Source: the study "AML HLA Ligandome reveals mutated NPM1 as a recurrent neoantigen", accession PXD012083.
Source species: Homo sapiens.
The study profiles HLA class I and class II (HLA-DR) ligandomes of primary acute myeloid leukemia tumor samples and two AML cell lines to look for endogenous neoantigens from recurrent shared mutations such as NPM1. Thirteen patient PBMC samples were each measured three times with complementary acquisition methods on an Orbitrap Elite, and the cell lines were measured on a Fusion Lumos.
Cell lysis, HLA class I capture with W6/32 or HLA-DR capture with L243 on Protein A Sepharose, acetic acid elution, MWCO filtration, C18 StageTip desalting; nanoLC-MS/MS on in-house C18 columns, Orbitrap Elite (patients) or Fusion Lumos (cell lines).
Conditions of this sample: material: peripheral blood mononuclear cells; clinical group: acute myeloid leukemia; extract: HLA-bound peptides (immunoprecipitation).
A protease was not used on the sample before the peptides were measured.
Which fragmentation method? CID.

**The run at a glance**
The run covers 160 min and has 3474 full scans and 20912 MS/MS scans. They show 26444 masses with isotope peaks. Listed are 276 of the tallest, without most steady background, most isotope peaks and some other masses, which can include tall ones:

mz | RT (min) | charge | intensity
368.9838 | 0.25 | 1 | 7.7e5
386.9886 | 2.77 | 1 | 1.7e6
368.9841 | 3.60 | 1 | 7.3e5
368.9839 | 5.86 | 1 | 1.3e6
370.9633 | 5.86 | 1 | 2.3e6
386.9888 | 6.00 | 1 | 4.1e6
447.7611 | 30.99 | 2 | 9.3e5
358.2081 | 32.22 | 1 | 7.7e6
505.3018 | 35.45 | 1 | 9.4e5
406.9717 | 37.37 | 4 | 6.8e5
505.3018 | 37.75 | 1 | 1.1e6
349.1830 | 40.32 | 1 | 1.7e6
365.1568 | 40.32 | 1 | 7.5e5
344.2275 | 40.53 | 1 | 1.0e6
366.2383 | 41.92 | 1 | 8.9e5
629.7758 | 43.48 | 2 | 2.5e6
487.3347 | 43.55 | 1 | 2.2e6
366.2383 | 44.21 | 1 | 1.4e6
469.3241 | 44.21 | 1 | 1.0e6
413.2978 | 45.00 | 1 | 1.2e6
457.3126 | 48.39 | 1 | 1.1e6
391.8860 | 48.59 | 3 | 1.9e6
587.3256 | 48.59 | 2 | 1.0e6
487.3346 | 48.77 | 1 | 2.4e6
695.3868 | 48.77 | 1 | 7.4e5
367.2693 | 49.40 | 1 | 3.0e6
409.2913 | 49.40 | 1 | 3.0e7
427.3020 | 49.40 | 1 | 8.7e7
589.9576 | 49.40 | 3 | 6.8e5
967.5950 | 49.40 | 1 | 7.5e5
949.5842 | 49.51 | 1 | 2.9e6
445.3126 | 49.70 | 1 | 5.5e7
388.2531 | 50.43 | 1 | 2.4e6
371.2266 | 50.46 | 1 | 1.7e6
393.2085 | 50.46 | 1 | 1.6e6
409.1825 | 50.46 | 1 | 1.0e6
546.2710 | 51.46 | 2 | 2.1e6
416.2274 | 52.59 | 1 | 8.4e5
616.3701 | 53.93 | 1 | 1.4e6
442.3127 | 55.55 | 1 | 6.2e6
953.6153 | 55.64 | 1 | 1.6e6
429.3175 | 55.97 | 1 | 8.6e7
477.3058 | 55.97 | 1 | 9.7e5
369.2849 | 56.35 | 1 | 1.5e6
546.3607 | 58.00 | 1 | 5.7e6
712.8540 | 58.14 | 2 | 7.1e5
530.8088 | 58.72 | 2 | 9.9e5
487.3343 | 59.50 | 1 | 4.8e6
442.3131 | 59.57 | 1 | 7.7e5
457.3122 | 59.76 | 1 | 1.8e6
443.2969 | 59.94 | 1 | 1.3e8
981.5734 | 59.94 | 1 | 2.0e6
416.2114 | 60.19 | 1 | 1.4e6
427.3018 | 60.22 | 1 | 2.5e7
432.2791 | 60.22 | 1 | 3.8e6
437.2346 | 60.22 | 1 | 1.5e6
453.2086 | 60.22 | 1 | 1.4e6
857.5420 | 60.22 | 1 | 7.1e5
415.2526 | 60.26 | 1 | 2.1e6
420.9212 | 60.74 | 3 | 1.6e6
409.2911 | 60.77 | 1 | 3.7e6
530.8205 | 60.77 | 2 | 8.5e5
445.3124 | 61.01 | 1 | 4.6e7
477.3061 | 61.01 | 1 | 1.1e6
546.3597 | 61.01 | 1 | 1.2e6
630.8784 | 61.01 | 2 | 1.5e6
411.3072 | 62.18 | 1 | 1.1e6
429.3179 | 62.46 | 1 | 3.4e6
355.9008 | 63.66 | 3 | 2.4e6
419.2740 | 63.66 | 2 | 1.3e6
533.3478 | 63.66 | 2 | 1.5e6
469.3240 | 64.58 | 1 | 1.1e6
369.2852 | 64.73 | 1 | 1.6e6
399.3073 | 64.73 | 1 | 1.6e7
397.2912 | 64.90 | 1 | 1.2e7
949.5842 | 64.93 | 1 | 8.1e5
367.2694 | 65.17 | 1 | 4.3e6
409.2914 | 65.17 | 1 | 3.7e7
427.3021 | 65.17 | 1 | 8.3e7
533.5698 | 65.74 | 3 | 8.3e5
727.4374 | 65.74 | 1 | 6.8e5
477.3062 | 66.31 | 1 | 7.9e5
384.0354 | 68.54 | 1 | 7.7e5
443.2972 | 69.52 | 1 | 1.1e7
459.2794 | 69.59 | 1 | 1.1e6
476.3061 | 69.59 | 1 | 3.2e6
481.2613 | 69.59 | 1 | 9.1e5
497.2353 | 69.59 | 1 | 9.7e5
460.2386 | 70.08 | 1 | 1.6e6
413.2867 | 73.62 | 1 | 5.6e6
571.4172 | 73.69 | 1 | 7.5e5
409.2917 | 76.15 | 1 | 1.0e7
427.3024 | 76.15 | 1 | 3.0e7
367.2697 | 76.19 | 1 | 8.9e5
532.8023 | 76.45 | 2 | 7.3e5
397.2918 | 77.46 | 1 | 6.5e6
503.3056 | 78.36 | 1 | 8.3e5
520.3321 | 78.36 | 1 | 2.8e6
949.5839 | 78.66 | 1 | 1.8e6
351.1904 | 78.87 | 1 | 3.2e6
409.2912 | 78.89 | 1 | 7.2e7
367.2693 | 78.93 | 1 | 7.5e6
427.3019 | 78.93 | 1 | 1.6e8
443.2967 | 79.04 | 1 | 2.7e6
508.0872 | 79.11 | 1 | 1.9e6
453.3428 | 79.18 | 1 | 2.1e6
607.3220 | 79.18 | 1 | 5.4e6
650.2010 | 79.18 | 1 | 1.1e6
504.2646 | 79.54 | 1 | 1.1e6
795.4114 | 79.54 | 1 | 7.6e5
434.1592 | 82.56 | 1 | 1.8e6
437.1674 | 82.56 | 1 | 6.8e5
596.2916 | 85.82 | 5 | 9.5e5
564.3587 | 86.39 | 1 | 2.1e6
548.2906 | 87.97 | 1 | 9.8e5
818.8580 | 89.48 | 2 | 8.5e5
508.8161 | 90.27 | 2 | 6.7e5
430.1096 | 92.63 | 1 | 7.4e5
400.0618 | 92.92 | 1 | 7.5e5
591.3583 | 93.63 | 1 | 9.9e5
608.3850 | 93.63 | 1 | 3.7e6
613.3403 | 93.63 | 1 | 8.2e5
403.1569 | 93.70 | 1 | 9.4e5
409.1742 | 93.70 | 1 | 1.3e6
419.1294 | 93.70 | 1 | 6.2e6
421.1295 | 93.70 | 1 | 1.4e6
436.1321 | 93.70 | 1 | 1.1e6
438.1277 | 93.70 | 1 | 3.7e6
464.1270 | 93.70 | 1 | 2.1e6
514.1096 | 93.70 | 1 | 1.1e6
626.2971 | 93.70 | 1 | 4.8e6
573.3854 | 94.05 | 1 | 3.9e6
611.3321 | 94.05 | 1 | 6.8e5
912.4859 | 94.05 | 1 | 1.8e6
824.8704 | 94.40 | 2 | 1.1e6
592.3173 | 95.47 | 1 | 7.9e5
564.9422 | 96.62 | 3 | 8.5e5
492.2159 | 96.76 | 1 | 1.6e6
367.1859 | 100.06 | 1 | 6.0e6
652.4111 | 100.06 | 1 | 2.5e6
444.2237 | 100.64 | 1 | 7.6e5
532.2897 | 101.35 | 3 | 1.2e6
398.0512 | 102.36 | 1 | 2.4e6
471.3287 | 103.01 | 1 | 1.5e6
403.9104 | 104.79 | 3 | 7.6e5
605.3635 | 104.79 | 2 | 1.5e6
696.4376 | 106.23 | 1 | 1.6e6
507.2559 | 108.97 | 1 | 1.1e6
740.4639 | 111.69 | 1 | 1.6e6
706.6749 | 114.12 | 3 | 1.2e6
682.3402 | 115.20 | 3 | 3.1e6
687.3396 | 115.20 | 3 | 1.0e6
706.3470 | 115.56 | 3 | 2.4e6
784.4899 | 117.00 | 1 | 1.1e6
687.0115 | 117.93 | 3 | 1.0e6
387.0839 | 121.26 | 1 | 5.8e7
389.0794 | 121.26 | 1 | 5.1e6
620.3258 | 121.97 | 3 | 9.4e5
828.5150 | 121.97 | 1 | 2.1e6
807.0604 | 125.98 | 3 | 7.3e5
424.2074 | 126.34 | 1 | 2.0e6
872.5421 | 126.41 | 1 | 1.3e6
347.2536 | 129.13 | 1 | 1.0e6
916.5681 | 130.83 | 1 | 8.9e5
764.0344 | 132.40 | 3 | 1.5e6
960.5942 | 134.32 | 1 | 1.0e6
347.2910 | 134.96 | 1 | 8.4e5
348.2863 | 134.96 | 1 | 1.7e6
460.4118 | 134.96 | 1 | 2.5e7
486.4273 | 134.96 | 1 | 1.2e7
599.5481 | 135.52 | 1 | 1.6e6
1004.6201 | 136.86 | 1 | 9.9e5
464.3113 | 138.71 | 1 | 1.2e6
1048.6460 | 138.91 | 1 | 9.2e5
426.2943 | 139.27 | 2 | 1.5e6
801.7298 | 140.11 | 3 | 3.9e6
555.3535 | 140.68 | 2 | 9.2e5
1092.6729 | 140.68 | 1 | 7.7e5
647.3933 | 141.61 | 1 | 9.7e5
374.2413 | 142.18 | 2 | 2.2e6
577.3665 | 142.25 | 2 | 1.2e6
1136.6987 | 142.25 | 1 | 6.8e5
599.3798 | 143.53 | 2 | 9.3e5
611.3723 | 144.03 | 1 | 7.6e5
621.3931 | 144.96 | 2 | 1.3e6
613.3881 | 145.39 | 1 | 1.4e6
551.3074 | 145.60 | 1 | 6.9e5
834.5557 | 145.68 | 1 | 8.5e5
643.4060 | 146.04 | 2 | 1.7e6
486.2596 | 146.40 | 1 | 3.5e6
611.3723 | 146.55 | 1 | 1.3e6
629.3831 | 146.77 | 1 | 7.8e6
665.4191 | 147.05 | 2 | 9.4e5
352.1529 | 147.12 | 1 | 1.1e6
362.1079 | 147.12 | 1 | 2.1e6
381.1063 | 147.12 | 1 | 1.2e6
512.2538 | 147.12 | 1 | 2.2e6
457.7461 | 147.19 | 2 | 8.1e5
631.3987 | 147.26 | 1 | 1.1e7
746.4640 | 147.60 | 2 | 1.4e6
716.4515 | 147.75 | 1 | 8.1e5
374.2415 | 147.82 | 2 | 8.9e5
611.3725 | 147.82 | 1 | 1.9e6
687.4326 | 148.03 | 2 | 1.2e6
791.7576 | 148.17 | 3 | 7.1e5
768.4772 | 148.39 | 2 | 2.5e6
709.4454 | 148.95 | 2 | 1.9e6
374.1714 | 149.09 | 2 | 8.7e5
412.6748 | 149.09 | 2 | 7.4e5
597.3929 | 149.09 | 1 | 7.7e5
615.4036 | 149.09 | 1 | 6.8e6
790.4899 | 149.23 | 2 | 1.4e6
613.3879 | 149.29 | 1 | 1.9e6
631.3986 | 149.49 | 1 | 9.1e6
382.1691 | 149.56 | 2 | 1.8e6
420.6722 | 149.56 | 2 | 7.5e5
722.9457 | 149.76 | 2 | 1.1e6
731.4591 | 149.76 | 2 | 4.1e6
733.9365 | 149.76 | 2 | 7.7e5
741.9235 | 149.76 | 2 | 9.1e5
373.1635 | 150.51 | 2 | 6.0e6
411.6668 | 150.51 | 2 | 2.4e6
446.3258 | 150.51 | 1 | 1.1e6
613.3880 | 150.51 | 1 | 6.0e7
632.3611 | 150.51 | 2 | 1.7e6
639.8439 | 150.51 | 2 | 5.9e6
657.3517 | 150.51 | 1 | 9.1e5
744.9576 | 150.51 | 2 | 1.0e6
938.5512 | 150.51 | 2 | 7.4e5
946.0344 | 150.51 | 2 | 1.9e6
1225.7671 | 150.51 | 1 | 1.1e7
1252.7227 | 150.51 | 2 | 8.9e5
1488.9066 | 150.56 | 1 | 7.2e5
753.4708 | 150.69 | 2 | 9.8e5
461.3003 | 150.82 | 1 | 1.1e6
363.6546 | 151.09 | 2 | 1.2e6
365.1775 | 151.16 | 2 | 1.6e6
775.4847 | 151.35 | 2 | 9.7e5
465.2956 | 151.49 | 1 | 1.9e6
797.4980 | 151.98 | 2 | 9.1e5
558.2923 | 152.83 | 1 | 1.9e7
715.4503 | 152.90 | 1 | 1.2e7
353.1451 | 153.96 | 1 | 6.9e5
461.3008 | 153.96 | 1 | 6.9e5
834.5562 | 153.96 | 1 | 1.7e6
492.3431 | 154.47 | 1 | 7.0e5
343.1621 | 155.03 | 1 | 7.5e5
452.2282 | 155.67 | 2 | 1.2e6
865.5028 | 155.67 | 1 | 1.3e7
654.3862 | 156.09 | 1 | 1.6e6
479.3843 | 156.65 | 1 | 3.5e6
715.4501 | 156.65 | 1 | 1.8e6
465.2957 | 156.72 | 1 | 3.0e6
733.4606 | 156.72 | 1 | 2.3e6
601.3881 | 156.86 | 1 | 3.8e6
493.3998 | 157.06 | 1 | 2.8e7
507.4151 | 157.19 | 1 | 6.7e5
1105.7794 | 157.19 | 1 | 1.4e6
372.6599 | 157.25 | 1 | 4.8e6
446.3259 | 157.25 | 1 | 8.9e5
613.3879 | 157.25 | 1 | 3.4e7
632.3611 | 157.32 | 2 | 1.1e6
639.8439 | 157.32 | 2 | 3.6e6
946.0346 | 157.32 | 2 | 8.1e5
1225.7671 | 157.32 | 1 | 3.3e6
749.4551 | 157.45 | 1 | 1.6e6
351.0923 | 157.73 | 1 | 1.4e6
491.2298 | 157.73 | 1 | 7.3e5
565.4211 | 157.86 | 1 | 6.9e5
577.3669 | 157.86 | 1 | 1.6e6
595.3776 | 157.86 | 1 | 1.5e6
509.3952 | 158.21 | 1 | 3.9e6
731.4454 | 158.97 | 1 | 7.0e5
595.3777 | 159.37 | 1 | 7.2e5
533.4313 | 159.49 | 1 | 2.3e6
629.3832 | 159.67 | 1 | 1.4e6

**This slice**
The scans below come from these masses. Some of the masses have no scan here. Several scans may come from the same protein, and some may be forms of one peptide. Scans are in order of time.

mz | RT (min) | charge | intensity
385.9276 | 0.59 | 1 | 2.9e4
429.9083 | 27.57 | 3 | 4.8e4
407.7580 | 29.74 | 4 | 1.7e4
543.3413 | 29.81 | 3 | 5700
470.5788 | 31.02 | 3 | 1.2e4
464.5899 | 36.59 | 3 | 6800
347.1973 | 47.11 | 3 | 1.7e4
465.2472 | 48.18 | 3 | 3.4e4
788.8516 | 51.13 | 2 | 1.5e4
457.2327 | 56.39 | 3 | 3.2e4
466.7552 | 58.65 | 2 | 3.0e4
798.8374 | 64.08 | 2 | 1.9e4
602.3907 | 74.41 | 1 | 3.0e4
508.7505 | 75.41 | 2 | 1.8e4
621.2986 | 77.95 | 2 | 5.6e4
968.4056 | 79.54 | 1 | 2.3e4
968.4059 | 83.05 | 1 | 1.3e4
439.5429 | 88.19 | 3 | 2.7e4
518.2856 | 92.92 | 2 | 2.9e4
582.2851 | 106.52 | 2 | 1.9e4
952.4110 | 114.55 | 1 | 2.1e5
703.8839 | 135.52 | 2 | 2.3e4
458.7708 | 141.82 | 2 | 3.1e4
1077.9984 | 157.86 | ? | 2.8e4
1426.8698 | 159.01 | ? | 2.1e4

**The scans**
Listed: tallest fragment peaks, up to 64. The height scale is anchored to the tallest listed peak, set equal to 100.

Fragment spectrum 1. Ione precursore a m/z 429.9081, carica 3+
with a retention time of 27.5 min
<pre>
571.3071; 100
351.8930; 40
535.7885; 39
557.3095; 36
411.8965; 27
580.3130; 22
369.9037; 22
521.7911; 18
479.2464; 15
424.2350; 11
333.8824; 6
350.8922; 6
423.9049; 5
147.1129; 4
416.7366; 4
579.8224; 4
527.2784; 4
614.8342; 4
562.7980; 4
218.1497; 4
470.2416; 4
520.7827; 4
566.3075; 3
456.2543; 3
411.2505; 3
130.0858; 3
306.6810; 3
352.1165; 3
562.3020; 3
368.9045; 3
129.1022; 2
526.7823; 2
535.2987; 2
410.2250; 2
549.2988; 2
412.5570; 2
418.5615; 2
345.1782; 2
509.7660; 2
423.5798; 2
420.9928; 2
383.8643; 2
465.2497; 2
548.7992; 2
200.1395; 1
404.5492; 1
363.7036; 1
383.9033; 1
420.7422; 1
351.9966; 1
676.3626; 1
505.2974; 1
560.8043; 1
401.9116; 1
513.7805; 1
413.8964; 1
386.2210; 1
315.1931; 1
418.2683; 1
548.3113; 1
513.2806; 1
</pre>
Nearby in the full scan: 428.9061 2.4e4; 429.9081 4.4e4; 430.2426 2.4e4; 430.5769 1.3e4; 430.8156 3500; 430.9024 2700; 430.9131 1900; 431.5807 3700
Fragment assignments:
m/z 147.11: y1
m/z 218.15: y2
m/z 418.27: y4
m/z 505.30: y5
m/z 676.36: y7
m/z 416.74: y8++
m/z 509.77: y10++
m/z 566.31: y11++
m/z 456.25: b4
m/z 306.68: b5++
m/z 363.70: b6++
m/z 479.25: b9++
m/z 535.79: b10++
m/z 571.31: b11++
m/z 129.10: y1-H2O
m/z 130.09: y1-NH3
m/z 200.14: y2-H2O
m/z 557.31: y11-H2O++
m/z 470.24: b9-H2O++
m/z 526.78: b10-H2O++
m/z 527.28: b10-NH3++
m/z 562.30: b11-H2O++
m/z 562.80: b11-NH3++
m/z 423.90: precursor-H2O+++
m/z 424.24: precursor-NH3+++
m/z 345.18: int GSSL
ID: RLGERNGSSLAK
Reliability: confident, 99%

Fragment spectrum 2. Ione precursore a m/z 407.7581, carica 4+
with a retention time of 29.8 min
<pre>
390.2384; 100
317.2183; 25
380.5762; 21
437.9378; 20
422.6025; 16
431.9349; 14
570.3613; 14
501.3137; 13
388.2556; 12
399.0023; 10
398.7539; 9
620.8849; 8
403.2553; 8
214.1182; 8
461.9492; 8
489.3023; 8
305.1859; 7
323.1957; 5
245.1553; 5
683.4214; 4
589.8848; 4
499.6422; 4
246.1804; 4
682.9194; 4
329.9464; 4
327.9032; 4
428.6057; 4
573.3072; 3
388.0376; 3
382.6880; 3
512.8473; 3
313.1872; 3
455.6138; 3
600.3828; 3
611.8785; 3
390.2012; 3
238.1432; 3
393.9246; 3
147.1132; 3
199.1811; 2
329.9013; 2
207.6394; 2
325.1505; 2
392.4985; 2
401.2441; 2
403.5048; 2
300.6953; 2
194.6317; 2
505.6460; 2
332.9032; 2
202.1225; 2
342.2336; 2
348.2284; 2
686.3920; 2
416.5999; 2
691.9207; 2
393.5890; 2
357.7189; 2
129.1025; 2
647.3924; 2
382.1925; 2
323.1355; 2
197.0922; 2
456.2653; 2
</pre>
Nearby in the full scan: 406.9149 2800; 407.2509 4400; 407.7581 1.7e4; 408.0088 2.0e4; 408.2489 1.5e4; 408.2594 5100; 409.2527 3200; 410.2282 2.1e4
Fragment assignments:
m/z 147.11: y1
m/z 246.18: y2
m/z 317.22: y3
m/z 388.26: y4
m/z 194.63: y4++
m/z 489.30: y5
m/z 245.16: y5++
m/z 505.65: y14+++
m/z 512.85: b9++
m/z 342.23: b9+++
m/z 570.36: b10++
m/z 380.58: b10+++
m/z 620.88: b11++
m/z 437.94: b12+++
m/z 691.92: b13++
m/z 129.10: y1-H2O
m/z 611.88: b11-H2O++
m/z 647.39: b12-H2O++
m/z 682.92: b13-H2O++
m/z 199.18: a2
m/z 403.26: precursor-H2O++++
m/z 403.50: precursor-NH3++++
m/z 683.42: b13-H2O++ isotope
ID: LLKKKKGDLDTAAVK
Reliability: confident, 99%

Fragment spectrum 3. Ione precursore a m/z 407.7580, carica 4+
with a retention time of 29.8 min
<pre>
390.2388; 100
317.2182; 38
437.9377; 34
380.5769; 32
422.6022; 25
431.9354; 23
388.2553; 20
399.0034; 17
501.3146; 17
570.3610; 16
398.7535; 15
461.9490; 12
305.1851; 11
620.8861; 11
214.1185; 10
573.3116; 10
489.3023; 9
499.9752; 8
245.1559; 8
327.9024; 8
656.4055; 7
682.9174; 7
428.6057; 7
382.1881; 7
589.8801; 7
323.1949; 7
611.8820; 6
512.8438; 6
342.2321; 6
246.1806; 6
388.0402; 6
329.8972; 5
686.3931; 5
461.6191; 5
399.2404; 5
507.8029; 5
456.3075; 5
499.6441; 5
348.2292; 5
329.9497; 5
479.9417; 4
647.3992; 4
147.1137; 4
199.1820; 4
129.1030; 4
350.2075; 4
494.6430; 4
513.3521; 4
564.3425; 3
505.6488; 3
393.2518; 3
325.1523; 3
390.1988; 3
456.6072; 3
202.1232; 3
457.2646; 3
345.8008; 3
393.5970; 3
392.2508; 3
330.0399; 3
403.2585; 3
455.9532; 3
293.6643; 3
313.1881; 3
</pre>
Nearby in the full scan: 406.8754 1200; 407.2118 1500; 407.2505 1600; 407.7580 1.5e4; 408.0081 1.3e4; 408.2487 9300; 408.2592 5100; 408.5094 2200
Same precursor as scan 2 and at about the same time. Recurring here: scan 2's b12+++, y1, y2, y3, y4, y5, y5++ and y14+++.
Fragment assignments:
m/z 147.11: y1
m/z 246.18: y2
m/z 317.22: y3
m/z 388.26: y4
m/z 489.30: y5
m/z 245.16: y5++
m/z 505.65: y14+++
m/z 456.31: b8++
m/z 512.84: b9++
m/z 342.23: b9+++
m/z 570.36: b10++
m/z 380.58: b10+++
m/z 620.89: b11++
m/z 656.41: b12++
m/z 437.94: b12+++
m/z 461.62: b13+++
m/z 494.64: b14+++
m/z 129.10: y1-H2O
m/z 293.66: y6-H2O++
m/z 350.21: y7-H2O++
m/z 611.88: b11-H2O++
m/z 647.40: b12-H2O++
m/z 682.92: b13-H2O++
m/z 199.18: a2
m/z 403.26: precursor-H2O++++
ID: LLKKKKGDLDTAAVK
Reliability: confident, 99%

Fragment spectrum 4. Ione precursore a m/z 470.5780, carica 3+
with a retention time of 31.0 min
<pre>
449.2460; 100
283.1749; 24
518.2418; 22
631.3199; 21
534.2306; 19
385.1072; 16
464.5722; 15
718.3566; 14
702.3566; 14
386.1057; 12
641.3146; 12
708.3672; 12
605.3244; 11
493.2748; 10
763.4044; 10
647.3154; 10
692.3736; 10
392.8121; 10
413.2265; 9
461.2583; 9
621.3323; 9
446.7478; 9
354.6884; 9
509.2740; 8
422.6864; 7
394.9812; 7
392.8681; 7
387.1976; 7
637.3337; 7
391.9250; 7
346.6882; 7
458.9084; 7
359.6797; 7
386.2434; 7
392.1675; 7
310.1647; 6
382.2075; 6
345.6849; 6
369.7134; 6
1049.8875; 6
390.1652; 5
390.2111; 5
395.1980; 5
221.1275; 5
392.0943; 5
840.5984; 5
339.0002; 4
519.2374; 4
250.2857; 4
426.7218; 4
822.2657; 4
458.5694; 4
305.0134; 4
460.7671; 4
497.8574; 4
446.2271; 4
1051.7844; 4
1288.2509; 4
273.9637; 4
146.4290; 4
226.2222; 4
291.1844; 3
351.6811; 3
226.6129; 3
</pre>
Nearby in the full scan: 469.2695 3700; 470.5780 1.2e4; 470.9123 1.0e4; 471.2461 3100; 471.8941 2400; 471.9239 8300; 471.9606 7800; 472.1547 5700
Fragment assignments:
m/z 493.27: y4
m/z 621.33: y5
m/z 692.37: y6
m/z 346.69: y6++
m/z 763.40: y7
m/z 382.21: y7++
m/z 534.23: b4
m/z 647.32: b5
m/z 718.36: b6
m/z 359.68: b6++
m/z 395.20: b7++
m/z 449.25: precursor-CH4SO+++
m/z 464.57: precursor-H2O+++
m/z 390.17: int M(ox)EL
ID: RTM(ox)ELAAQSMKK
Reliability: possible, 50%
Alternative assignments: RTMELAAQSM(ox)KK (unlikely, 35%)
These differ only in where the modification sits.

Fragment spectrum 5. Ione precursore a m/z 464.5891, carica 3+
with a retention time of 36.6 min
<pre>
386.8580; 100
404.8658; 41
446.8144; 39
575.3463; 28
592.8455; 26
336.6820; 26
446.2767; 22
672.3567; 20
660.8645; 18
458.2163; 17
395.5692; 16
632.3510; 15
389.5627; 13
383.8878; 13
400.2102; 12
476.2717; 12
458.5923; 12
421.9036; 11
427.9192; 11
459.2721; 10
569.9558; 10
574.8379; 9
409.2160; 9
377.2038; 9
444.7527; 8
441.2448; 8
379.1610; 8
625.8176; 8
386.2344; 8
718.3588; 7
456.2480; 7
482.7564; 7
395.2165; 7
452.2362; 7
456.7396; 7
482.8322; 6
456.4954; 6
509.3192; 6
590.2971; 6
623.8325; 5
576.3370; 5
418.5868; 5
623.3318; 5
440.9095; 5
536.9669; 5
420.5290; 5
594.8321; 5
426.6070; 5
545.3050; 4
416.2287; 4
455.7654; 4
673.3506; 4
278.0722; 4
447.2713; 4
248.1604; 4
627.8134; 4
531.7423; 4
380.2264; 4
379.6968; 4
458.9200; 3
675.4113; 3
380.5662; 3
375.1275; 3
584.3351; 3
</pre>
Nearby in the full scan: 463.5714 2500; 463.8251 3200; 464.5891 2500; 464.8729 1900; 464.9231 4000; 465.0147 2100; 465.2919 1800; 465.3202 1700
Fragment assignments:
m/z 377.20: y3
m/z 476.27: y4
m/z 575.35: y5
m/z 509.32: y9++
m/z 574.84: y10++
m/z 632.35: y11++
m/z 421.90: y11+++
m/z 660.86: y12++
m/z 440.91: y12+++
m/z 375.13: b4
m/z 718.36: b7
m/z 409.22: b8++
m/z 623.33: b12++
m/z 623.83: y11-NH3++
m/z 400.21: b8-H2O++
m/z 458.59: precursor-H2O+++
m/z 458.92: precursor-NH3+++
m/z 441.24: y12+++ isotope
ID: AGDMKSKVVVTEK
Reliability: confident, 99%

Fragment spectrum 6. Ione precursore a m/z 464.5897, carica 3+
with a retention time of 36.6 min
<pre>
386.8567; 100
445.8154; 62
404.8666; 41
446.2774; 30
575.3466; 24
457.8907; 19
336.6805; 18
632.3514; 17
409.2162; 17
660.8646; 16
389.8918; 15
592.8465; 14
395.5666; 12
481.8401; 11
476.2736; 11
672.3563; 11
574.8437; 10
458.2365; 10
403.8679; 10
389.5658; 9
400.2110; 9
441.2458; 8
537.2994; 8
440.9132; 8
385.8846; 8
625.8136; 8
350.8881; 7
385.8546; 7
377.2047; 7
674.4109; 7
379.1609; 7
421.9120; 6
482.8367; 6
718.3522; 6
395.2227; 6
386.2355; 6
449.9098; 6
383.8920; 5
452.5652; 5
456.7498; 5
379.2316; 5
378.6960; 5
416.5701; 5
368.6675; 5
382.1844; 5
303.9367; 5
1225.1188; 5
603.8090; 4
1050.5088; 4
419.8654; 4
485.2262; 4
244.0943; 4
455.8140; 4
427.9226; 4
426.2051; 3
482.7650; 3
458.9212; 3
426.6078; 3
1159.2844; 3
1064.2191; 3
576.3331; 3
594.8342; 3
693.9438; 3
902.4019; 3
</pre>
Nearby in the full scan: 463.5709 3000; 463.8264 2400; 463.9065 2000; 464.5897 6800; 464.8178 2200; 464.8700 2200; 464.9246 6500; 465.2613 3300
Same precursor as scan 5 and at about the same time. Shared peaks include that scan's b8++, y3, y4, y5, y10++, y11++, y12++ and y12+++.
Fragment assignments:
m/z 377.20: y3
m/z 476.27: y4
m/z 575.35: y5
m/z 674.41: y6
m/z 574.84: y10++
m/z 632.35: y11++
m/z 660.86: y12++
m/z 440.91: y12+++
m/z 244.09: b3
m/z 718.35: b7
m/z 409.22: b8++
m/z 485.23: b5-H2O
m/z 400.21: b8-H2O++
m/z 458.92: precursor-NH3+++
m/z 441.25: y12+++ isotope
ID: AGDMKSKVVVTEK
Reliability: confident, 99%

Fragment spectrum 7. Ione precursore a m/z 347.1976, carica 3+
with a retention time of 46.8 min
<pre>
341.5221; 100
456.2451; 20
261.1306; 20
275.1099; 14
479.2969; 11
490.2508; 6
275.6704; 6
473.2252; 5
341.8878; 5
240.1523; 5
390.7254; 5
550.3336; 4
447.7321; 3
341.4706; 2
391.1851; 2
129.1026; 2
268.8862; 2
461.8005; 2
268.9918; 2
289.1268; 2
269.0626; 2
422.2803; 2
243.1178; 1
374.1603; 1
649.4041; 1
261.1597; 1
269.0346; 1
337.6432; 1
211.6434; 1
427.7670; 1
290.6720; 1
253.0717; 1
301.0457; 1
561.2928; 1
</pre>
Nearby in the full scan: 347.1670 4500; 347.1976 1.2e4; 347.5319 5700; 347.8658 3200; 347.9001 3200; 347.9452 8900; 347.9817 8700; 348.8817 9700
Fragment assignments:
m/z 422.28: y3
m/z 211.64: y3++
m/z 479.30: y4
m/z 240.15: y4++
m/z 550.33: y5
m/z 275.67: y5++
m/z 649.40: y6
m/z 390.73: y7++
m/z 456.25: y8++
m/z 391.19: b3
m/z 490.25: b4
m/z 561.29: b5
m/z 129.10: y1-H2O
m/z 447.73: y8-NH3++
m/z 243.12: b2-NH3
m/z 374.16: b3-NH3
m/z 473.23: b4-NH3
m/z 341.52: precursor-NH3+++
ID: KMMVAGFKK
Reliability: confident, 99%

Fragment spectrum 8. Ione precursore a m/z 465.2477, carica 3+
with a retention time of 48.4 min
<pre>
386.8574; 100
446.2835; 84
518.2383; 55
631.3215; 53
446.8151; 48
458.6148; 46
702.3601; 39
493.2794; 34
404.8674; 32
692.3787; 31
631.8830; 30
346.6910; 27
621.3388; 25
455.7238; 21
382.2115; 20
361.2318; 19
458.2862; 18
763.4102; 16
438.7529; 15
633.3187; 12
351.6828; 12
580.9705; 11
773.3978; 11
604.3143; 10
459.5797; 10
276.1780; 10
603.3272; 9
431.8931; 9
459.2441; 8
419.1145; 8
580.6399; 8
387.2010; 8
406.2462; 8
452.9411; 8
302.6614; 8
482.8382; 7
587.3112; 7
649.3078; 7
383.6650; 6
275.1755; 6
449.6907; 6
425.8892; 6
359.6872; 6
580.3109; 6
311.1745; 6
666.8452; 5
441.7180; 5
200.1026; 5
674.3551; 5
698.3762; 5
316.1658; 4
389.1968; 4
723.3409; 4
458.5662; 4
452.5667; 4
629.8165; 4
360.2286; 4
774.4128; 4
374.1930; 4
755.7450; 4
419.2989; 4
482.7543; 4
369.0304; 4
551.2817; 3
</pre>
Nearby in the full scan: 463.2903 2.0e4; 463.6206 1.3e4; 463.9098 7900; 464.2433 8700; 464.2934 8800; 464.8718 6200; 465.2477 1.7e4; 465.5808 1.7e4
Fragment assignments:
m/z 406.25: y3
m/z 493.28: y4
m/z 621.34: y5
m/z 311.17: y5++
m/z 692.38: y6
m/z 346.69: y6++
m/z 763.41: y7
m/z 382.21: y7++
m/z 438.75: y8++
m/z 389.20: b3
m/z 518.24: b4
m/z 631.32: b5
m/z 316.17: b5++
m/z 702.36: b6
m/z 351.68: b6++
m/z 773.40: b7
m/z 387.20: b7++
m/z 603.33: y5-H2O
m/z 604.31: y5-NH3
m/z 302.66: y5-NH3++
m/z 459.24: precursor-H2O+++
m/z 200.10: int AQ
m/z 459.58: precursor-H2O+++ isotope
ID: RTMELAAQSMKK
Reliability: confident, 99%

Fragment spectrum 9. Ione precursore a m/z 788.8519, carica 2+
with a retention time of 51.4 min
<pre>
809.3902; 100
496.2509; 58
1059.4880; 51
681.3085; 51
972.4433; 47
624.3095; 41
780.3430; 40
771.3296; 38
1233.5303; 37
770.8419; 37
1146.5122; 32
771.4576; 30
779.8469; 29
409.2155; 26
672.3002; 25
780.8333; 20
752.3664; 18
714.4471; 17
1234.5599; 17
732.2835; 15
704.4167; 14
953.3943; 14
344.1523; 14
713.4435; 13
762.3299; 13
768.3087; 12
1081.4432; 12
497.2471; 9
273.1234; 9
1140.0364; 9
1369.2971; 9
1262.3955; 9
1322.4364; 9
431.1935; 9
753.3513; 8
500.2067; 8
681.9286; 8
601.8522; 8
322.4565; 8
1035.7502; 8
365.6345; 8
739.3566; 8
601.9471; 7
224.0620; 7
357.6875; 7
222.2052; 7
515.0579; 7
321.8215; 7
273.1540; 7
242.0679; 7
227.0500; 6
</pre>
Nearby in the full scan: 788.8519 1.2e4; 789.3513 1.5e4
Fragment assignments:
m/z 409.22: y3
m/z 496.25: y4
m/z 624.31: y5
m/z 752.37: y6
m/z 809.39: y7
m/z 972.44: y8
m/z 1059.49: y9
m/z 1146.51: y10
m/z 1233.53: y11
m/z 681.31: y12++
m/z 344.15: b3
m/z 431.19: b4
m/z 768.31: b7
m/z 953.39: b9
m/z 1081.44: b10
m/z 672.30: y12-H2O++
m/z 500.21: b5-H2O
m/z 779.85: precursor-H2O++
m/z 780.34: precursor-NH3++
ID: SQQSSSYGQQSSFR
Reliability: confident, 99%

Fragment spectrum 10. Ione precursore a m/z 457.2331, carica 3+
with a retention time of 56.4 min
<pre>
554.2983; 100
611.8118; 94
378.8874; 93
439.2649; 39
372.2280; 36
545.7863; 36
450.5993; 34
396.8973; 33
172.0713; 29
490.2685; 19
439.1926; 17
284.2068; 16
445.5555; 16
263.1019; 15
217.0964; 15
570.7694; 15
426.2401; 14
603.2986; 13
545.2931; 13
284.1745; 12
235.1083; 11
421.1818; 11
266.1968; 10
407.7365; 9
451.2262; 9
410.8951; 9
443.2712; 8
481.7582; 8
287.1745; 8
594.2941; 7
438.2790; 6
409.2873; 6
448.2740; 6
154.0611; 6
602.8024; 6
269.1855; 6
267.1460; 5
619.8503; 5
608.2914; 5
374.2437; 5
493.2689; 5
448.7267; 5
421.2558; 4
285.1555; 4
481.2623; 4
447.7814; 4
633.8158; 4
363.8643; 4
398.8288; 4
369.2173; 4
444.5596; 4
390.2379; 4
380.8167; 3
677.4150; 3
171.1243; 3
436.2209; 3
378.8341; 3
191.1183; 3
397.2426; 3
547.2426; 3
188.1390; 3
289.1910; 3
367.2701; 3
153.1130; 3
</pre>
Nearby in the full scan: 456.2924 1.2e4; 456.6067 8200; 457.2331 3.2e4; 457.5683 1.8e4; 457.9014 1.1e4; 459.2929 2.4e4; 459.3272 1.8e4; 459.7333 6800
Fragment assignments:
m/z 369.22: y6++
m/z 426.24: y7++
m/z 490.27: y8++
m/z 554.30: y9++
m/z 611.81: y10++
m/z 263.10: b2
m/z 481.26: y8-H2O++
m/z 481.76: y8-NH3++
m/z 545.29: y9-H2O++
m/z 545.79: y9-NH3++
m/z 602.80: y10-H2O++
m/z 547.24: b9-NH3++
m/z 235.11: a2
m/z 451.23: precursor-H2O+++
ID: FDQQNGRTYLK
Reliability: confident, 99%

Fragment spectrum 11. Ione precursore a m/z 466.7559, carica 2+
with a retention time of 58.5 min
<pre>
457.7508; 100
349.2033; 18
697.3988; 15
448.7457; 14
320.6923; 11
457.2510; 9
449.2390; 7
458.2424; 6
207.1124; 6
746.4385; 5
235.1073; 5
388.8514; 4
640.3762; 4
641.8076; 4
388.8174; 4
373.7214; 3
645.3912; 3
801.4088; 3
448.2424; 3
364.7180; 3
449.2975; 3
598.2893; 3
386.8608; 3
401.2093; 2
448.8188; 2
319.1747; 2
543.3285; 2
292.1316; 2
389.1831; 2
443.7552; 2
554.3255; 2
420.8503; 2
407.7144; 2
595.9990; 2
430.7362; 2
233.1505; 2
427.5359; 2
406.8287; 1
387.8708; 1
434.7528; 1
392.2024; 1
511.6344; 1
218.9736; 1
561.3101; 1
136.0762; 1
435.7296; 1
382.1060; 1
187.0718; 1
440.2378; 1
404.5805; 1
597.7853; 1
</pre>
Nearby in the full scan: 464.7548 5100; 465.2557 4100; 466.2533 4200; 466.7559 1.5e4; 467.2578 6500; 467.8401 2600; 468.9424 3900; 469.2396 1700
Fragment assignments:
m/z 233.15: y2
m/z 645.39: y6
m/z 746.44: y7
m/z 373.72: y7++
m/z 187.07: b2
m/z 801.41: b8
m/z 401.21: b8++
m/z 364.72: y7-H2O++
m/z 392.20: b8-H2O++
m/z 457.75: precursor-H2O++
m/z 458.24: precursor-NH3++
ID: ADTGKLNTL
Reliability: probable, 90%

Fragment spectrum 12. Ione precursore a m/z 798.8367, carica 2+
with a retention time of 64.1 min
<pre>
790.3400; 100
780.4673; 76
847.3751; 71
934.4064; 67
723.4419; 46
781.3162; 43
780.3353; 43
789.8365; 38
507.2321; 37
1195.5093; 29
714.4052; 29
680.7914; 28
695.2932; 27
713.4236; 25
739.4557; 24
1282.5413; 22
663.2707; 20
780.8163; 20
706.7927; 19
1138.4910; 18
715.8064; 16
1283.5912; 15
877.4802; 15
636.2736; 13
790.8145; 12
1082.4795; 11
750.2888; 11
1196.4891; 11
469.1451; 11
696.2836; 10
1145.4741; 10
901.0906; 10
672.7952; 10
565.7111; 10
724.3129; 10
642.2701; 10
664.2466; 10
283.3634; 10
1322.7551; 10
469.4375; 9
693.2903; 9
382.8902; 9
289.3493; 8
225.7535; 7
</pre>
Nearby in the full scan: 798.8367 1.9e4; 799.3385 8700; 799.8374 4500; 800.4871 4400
Fragment assignments:
m/z 507.23: y4
m/z 636.27: y5
m/z 693.29: y6
m/z 790.34: y7
m/z 847.38: y8
m/z 934.41: y9
m/z 1138.49: y11
m/z 1195.51: y12
m/z 1282.54: y13
m/z 663.27: b7
m/z 680.79: b14++
m/z 724.31: b15++
m/z 715.81: b15-NH3++
m/z 789.84: precursor-H2O++
ID: GQESGGFSGPGENRSM
Reliability: confident, 99%

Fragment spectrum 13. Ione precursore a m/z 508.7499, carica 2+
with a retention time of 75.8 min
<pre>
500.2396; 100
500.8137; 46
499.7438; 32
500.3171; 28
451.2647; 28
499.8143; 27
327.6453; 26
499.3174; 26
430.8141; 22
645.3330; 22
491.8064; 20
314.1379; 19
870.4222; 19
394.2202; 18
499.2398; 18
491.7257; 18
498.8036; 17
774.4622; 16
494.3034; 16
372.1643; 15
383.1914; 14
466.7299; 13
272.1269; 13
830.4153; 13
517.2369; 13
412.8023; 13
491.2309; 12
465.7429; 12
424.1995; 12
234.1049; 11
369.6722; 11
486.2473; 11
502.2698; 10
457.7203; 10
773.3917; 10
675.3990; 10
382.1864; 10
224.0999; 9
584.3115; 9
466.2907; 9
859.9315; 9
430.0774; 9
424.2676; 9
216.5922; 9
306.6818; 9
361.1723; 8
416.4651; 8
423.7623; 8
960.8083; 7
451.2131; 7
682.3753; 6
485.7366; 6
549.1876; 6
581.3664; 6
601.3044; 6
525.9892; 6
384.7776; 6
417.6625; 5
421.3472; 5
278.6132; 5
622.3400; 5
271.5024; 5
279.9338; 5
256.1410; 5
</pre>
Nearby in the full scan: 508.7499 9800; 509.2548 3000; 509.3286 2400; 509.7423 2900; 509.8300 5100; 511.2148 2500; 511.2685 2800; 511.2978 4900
Fragment assignments:
m/z 234.10: y2
m/z 517.24: y4
m/z 645.33: y5
m/z 773.39: y6
m/z 830.42: y7
m/z 372.16: b3
m/z 870.42: b7
m/z 383.19: b6-H2O++
m/z 499.74: precursor-H2O++
m/z 500.24: precursor-NH3++
ID: WGQKPWSQ
Reliability: confident, 99%

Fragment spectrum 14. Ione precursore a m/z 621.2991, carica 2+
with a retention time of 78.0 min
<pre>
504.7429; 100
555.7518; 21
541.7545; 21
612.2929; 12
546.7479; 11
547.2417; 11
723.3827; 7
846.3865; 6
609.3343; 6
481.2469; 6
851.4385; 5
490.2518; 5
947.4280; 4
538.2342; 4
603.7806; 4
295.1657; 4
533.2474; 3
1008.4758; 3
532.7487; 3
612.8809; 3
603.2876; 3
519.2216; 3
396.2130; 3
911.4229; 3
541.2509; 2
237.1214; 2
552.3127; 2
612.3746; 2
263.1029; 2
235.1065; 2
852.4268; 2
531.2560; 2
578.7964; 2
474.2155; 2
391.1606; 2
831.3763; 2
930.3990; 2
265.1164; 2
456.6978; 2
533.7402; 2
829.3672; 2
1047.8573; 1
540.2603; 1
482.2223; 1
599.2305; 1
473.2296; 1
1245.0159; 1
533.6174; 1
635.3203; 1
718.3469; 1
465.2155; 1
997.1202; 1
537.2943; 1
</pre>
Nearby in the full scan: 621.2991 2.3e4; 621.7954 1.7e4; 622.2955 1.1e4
Fragment assignments:
m/z 295.17: y2
m/z 396.21: y3
m/z 552.31: y4
m/z 609.33: y5
m/z 723.38: y6
m/z 851.44: y7
m/z 490.25: y8++
m/z 263.10: b2
m/z 391.16: b3
m/z 519.22: b4
m/z 846.39: b7
m/z 947.43: b8
m/z 474.22: b8++
m/z 555.75: b9++
m/z 481.25: y8-H2O++
m/z 829.37: b7-NH3
m/z 930.40: b8-NH3
m/z 465.22: b8-H2O++
m/z 546.75: b9-H2O++
m/z 547.24: b9-NH3++
m/z 235.11: a2
m/z 612.29: precursor-H2O++
ID: FDQQNGRTYL
Reliability: confident, 99%

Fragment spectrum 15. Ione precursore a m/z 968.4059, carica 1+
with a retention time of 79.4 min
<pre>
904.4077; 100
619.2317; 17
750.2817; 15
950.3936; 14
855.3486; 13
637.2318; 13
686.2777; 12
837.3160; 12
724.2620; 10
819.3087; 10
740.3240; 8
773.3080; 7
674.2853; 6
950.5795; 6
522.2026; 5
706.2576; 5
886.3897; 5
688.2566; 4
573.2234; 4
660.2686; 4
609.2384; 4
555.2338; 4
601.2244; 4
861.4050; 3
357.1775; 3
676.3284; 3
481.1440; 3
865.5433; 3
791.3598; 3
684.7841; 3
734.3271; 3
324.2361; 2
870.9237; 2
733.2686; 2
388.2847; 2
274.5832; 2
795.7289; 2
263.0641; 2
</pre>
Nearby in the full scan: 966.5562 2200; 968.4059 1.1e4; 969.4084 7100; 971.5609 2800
Fragment assignments:
m/z 740.32: y6
m/z 855.35: y7
m/z 357.18: b3
m/z 619.23: b5
m/z 750.28: b6
m/z 837.32: b7
m/z 676.33: y6-CH4SO
m/z 791.36: y7-CH4SO
m/z 601.22: b5-H2O
m/z 686.28: b6-CH4SO
m/z 773.31: b7-CH4SO
m/z 819.31: b7-H2O
m/z 904.41: precursor-CH4SO
m/z 950.39: precursor-H2O
m/z 522.20: int KM(ox)DM
ID: (ac)-ADKM(ox)DMSL
Reliability: confident, 98%

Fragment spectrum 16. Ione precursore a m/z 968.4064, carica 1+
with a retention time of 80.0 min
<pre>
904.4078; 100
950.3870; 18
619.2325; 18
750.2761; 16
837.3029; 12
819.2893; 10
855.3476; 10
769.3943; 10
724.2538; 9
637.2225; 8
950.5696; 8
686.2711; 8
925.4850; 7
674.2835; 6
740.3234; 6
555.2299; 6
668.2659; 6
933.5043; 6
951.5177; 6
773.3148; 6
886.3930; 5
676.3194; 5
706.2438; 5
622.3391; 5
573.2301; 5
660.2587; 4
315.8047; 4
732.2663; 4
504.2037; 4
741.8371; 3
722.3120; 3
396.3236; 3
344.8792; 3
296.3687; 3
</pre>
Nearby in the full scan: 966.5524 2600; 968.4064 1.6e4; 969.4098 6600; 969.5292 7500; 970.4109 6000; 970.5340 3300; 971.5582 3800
Same precursor as scan 15. Recurring here: that scan's b5, b6, b7, y6 and y7.
Fragment assignments:
m/z 740.32: y6
m/z 855.35: y7
m/z 504.20: b4
m/z 619.23: b5
m/z 750.28: b6
m/z 837.30: b7
m/z 722.31: y6-H2O
m/z 686.27: b6-CH4SO
m/z 732.27: b6-H2O
m/z 819.29: b7-H2O
m/z 950.39: precursor-H2O
ID: (ac)-ADKM(ox)DMSL
Reliability: confident, 99%

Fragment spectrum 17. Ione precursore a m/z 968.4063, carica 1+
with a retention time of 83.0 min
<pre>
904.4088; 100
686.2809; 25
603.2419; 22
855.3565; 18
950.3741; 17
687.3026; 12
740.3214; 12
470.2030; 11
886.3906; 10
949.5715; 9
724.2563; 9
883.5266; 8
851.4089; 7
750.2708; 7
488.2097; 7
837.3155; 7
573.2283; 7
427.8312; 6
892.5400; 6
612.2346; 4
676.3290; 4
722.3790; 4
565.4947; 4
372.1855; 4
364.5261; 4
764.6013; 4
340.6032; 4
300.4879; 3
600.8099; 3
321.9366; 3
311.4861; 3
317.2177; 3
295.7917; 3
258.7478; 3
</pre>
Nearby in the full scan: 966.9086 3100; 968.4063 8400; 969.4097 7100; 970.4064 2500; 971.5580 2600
The same precursor as scan 16, but 3 min later. A modification may sit on another residue here, which would move the fragments between the two sites. Recurring here: scan 16's b6, b7, y6 and y7.
Fragment assignments:
m/z 612.23: y5
m/z 740.32: y6
m/z 855.36: y7
m/z 488.21: b4
m/z 603.24: b5
m/z 750.27: b6
m/z 837.32: b7
m/z 676.33: y6-CH4SO
m/z 470.20: b4-H2O
m/z 686.28: b6-CH4SO
m/z 904.41: precursor-CH4SO
ID: (ac)-ADKMDM(ox)SL
Reliability: confident, 99%

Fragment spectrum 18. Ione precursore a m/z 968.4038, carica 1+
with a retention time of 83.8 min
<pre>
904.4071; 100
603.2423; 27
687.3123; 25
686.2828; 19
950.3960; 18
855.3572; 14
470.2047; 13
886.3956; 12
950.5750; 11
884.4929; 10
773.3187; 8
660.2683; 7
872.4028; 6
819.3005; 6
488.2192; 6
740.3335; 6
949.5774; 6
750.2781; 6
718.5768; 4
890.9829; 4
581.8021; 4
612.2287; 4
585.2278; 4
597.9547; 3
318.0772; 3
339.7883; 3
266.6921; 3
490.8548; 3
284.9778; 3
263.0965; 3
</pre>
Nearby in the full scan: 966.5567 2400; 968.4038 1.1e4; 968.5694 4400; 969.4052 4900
Same precursor as scan 15, but 4 min later. A modification may sit on another residue here, which would move the fragments between the two sites. Recurring here: that scan's b6, y6 and y7.
Fragment assignments:
m/z 612.23: y5
m/z 740.33: y6
m/z 855.36: y7
m/z 488.22: b4
m/z 603.24: b5
m/z 750.28: b6
m/z 470.20: b4-H2O
m/z 585.23: b5-H2O
m/z 686.28: b6-CH4SO
m/z 819.30: b7-H2O
m/z 904.41: precursor-CH4SO
m/z 950.40: precursor-H2O
ID: (ac)-ADKMDM(ox)SL
Reliability: confident, 99%

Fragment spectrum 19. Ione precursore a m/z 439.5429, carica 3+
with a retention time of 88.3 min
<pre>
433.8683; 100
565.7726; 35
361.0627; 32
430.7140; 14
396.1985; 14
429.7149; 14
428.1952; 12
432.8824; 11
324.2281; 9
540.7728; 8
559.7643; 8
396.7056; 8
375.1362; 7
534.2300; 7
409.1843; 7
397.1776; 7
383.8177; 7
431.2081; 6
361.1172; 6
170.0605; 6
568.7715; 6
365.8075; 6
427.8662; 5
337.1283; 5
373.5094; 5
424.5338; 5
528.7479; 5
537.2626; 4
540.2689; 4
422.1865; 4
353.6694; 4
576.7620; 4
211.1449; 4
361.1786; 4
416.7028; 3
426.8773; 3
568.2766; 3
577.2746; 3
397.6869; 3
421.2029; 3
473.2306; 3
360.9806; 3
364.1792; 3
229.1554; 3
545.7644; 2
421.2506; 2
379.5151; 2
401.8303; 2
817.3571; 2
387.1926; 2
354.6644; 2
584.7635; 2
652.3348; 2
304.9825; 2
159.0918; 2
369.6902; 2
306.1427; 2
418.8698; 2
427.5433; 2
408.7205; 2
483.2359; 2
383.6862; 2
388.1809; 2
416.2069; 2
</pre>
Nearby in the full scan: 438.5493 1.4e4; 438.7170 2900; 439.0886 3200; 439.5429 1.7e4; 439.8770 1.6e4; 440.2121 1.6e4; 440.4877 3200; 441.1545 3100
Fragment assignments:
m/z 534.23: y4
m/z 817.36: y6
m/z 409.18: y6++
m/z 473.23: y7++
m/z 537.26: y8++
m/z 565.77: y9++
m/z 568.28: b9++
m/z 528.75: y8-NH3++
m/z 483.24: b4-NH3
m/z 383.69: b6-NH3++
m/z 559.76: b9-NH3++
m/z 433.87: precursor-NH3+++
m/z 159.09: Imm-W
ID: WGQKPWSQHY
Reliability: confident, 99%

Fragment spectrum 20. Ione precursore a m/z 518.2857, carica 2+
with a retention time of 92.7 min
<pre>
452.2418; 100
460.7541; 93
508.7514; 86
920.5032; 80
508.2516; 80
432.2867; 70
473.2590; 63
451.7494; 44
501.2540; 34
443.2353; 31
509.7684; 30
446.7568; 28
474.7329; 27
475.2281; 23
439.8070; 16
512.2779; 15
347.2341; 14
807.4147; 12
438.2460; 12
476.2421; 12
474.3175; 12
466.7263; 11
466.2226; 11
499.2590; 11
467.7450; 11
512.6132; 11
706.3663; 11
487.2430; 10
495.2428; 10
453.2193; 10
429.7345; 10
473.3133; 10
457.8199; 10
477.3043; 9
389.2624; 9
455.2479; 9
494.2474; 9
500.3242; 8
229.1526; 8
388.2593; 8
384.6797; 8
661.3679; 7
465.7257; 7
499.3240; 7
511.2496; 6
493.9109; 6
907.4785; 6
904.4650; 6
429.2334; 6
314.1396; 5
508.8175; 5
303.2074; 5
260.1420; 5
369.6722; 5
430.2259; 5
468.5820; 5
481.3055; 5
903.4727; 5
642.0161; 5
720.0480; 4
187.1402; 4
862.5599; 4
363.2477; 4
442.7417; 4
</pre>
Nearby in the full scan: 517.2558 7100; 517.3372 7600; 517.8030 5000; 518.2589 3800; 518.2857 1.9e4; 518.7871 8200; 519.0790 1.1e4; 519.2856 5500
Fragment assignments:
m/z 229.15: y2
m/z 907.48: y8
m/z 260.14: b2
m/z 706.37: b6
m/z 807.41: b7
m/z 920.50: b8
m/z 460.75: b8++
m/z 903.47: b8-NH3
m/z 451.75: b8-H2O++
m/z 452.24: b8-NH3++
m/z 509.77: precursor-NH3++
ID: KMKGNFTLP
Reliability: probable, 90%

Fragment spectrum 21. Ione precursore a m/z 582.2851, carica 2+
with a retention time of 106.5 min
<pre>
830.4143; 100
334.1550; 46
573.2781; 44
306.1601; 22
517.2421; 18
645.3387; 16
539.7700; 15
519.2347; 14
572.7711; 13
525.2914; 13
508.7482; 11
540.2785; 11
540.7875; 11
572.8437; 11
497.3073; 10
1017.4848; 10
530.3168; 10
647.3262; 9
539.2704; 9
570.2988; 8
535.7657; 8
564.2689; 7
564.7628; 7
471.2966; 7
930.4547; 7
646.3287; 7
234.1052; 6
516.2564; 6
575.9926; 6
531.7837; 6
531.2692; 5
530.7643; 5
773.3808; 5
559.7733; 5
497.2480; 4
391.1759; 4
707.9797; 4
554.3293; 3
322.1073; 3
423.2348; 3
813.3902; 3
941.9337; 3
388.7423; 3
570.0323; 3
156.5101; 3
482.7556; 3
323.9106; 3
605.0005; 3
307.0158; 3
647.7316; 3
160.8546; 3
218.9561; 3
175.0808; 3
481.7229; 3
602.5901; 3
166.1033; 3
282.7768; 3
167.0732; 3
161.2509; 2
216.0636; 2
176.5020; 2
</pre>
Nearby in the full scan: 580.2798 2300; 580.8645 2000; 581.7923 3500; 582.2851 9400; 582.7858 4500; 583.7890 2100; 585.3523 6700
Relative to scan 13, the neutral mass is about 147.07 Da heavier. Recurring here: that scan's y2, y4, y5, y6 and y7. Shifted by that mass: scan 13's b3 to 519.23 (b4 here), b7 to 1017.48 (b8 here).
Fragment assignments:
m/z 234.11: y2
m/z 517.24: y4
m/z 645.34: y5
m/z 773.38: y6
m/z 830.41: y7
m/z 508.75: y8++
m/z 334.16: b2
m/z 391.18: b3
m/z 519.23: b4
m/z 647.33: b5
m/z 930.45: b7
m/z 1017.48: b8
m/z 813.39: y7-NH3
m/z 306.16: a2
m/z 573.28: precursor-H2O++
ID: FWGQKPWSQ
Reliability: confident, 99%

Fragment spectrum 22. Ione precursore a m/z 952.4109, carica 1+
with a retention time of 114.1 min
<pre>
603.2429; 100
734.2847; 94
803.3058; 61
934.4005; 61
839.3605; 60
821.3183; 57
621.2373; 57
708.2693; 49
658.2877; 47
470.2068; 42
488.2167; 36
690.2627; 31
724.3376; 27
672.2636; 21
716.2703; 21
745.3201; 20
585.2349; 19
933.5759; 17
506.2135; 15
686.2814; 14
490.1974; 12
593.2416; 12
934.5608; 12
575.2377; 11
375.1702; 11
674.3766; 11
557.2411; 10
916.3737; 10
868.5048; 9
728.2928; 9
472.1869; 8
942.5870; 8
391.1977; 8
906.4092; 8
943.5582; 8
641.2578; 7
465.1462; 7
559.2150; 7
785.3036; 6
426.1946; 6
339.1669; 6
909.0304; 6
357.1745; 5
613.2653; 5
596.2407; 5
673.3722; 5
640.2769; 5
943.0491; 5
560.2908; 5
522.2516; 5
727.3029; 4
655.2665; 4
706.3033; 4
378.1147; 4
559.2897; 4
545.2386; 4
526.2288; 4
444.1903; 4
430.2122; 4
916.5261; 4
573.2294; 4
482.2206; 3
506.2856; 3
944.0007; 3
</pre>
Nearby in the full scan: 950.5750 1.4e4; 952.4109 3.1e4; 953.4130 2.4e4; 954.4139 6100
Relative to scan 18, the neutral mass is about 15.99 Da lighter. Recurring here: scan 18's b4 and b5. Shifted by that mass: that scan's b6 to 734.28, y5 to 596.24, y6 to 724.34, y7 to 839.36.
Fragment assignments:
m/z 596.24: y5
m/z 724.34: y6
m/z 839.36: y7
m/z 357.17: b3
m/z 488.22: b4
m/z 603.24: b5
m/z 734.28: b6
m/z 821.32: b7
m/z 470.21: b4-H2O
m/z 585.23: b5-H2O
m/z 716.27: b6-H2O
m/z 803.31: b7-H2O
m/z 934.40: precursor-H2O
m/z 375.17: int DKM
m/z 378.11: int MDM
m/z 465.15: int MDMS
m/z 490.20: int DKMD
ID: (ac)-ADKMDMSL
Reliability: confident, 99%

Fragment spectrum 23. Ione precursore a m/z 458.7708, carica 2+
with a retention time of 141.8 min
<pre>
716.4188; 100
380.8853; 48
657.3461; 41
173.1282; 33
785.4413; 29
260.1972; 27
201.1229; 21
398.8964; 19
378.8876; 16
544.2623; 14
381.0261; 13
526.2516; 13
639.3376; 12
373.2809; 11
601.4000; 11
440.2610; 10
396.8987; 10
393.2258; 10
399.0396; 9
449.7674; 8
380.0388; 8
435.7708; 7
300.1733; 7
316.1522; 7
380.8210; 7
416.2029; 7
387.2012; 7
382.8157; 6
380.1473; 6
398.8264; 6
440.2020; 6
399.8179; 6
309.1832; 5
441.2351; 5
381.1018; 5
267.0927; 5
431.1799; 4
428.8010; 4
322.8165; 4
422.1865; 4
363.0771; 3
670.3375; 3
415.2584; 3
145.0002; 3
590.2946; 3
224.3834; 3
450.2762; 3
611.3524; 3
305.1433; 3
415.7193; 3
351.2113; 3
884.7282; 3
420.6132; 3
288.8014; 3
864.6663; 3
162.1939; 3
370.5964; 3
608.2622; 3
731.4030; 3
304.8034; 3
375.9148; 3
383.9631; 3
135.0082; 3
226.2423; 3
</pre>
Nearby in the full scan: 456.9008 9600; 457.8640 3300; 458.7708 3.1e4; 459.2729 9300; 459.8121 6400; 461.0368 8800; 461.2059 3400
Fragment assignments:
m/z 260.20: y2
m/z 373.28: y3
m/z 601.40: y5
m/z 716.42: y6
m/z 415.26: y7++
m/z 201.12: b2
m/z 316.15: b3
m/z 431.18: b4
m/z 544.26: b5
m/z 657.35: b6
m/z 785.44: b7
m/z 393.23: b7++
m/z 526.25: b5-H2O
m/z 639.34: b6-H2O
m/z 173.13: a2
m/z 449.77: precursor-H2O++
ID: SLDDIIKL
Reliability: probable, 95%

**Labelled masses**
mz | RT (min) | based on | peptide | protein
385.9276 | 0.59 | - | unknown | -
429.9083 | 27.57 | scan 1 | RLGERNGSSLAK | H1-10
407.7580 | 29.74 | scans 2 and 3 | LLKKKKGDLDTAAVK | TOP2B
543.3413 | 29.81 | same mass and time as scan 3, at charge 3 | LLKKKKGDLDTAAVK | TOP2B
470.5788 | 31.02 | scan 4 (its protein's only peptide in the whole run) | RTM(ox)ELAAQSMKK (site uncertain) | CHMP4A (rests on one peptide)
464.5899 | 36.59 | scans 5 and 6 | AGDMKSKVVVTEK | NAP1L4
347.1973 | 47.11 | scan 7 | KMMVAGFKK | HNRNPU
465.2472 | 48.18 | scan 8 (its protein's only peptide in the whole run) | RTMELAAQSMKK | CHMP4A (rests on one peptide)
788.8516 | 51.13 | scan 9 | SQQSSSYGQQSSFR | EWSR1
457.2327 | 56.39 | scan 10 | FDQQNGRTYLK | H1-10
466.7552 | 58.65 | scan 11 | ADTGKLNTL | HNRNPU
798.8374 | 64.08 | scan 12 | GQESGGFSGPGENRSM | EWSR1
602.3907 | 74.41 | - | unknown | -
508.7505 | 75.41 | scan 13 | WGQKPWSQ | HNRNPU
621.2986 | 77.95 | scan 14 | FDQQNGRTYL | H1-10
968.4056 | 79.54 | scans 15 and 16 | (ac)-ADKM(ox)DMSL | ALYREF
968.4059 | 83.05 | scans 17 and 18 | (ac)-ADKMDM(ox)SL | ALYREF
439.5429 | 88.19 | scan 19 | WGQKPWSQHY | HNRNPU
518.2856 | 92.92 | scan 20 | KMKGNFTLP | HNRNPU
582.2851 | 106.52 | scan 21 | FWGQKPWSQ | HNRNPU
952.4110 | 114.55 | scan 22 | (ac)-ADKMDMSL | ALYREF
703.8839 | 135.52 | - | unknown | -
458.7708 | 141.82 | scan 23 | SLDDIIKL | ALYREF (or a close relative)
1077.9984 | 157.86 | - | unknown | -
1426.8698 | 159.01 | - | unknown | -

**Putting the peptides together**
- Scans 1, 10 and 14: 3 peptides of Histone H1.10 (H1-10, Q92522). These scans cover residues 58-69 and 80-90 of its 213 residues.
- Scans 7, 11, 13, 19, 20 and 21: 6 peptides of Heterogeneous nuclear ribonucleoprotein U (HNRNPU, Q00839). These scans cover residues 536-544, 547-555, 635-643 and 810-820 of its 825 residues.
- Scans 9 and 12: 2 peptides of RNA-binding protein EWS (EWSR1, Q01844). These scans cover residues 255-268 and 279-294 of its 656 residues.
- Scans 15, 16, 17, 18, 22 and 23: 2 peptides of THO complex subunit 4 (ALYREF, Q86V81). These scans cover residues 2-15 of its 257 residues. 1 of the peptides could also come from a close relative.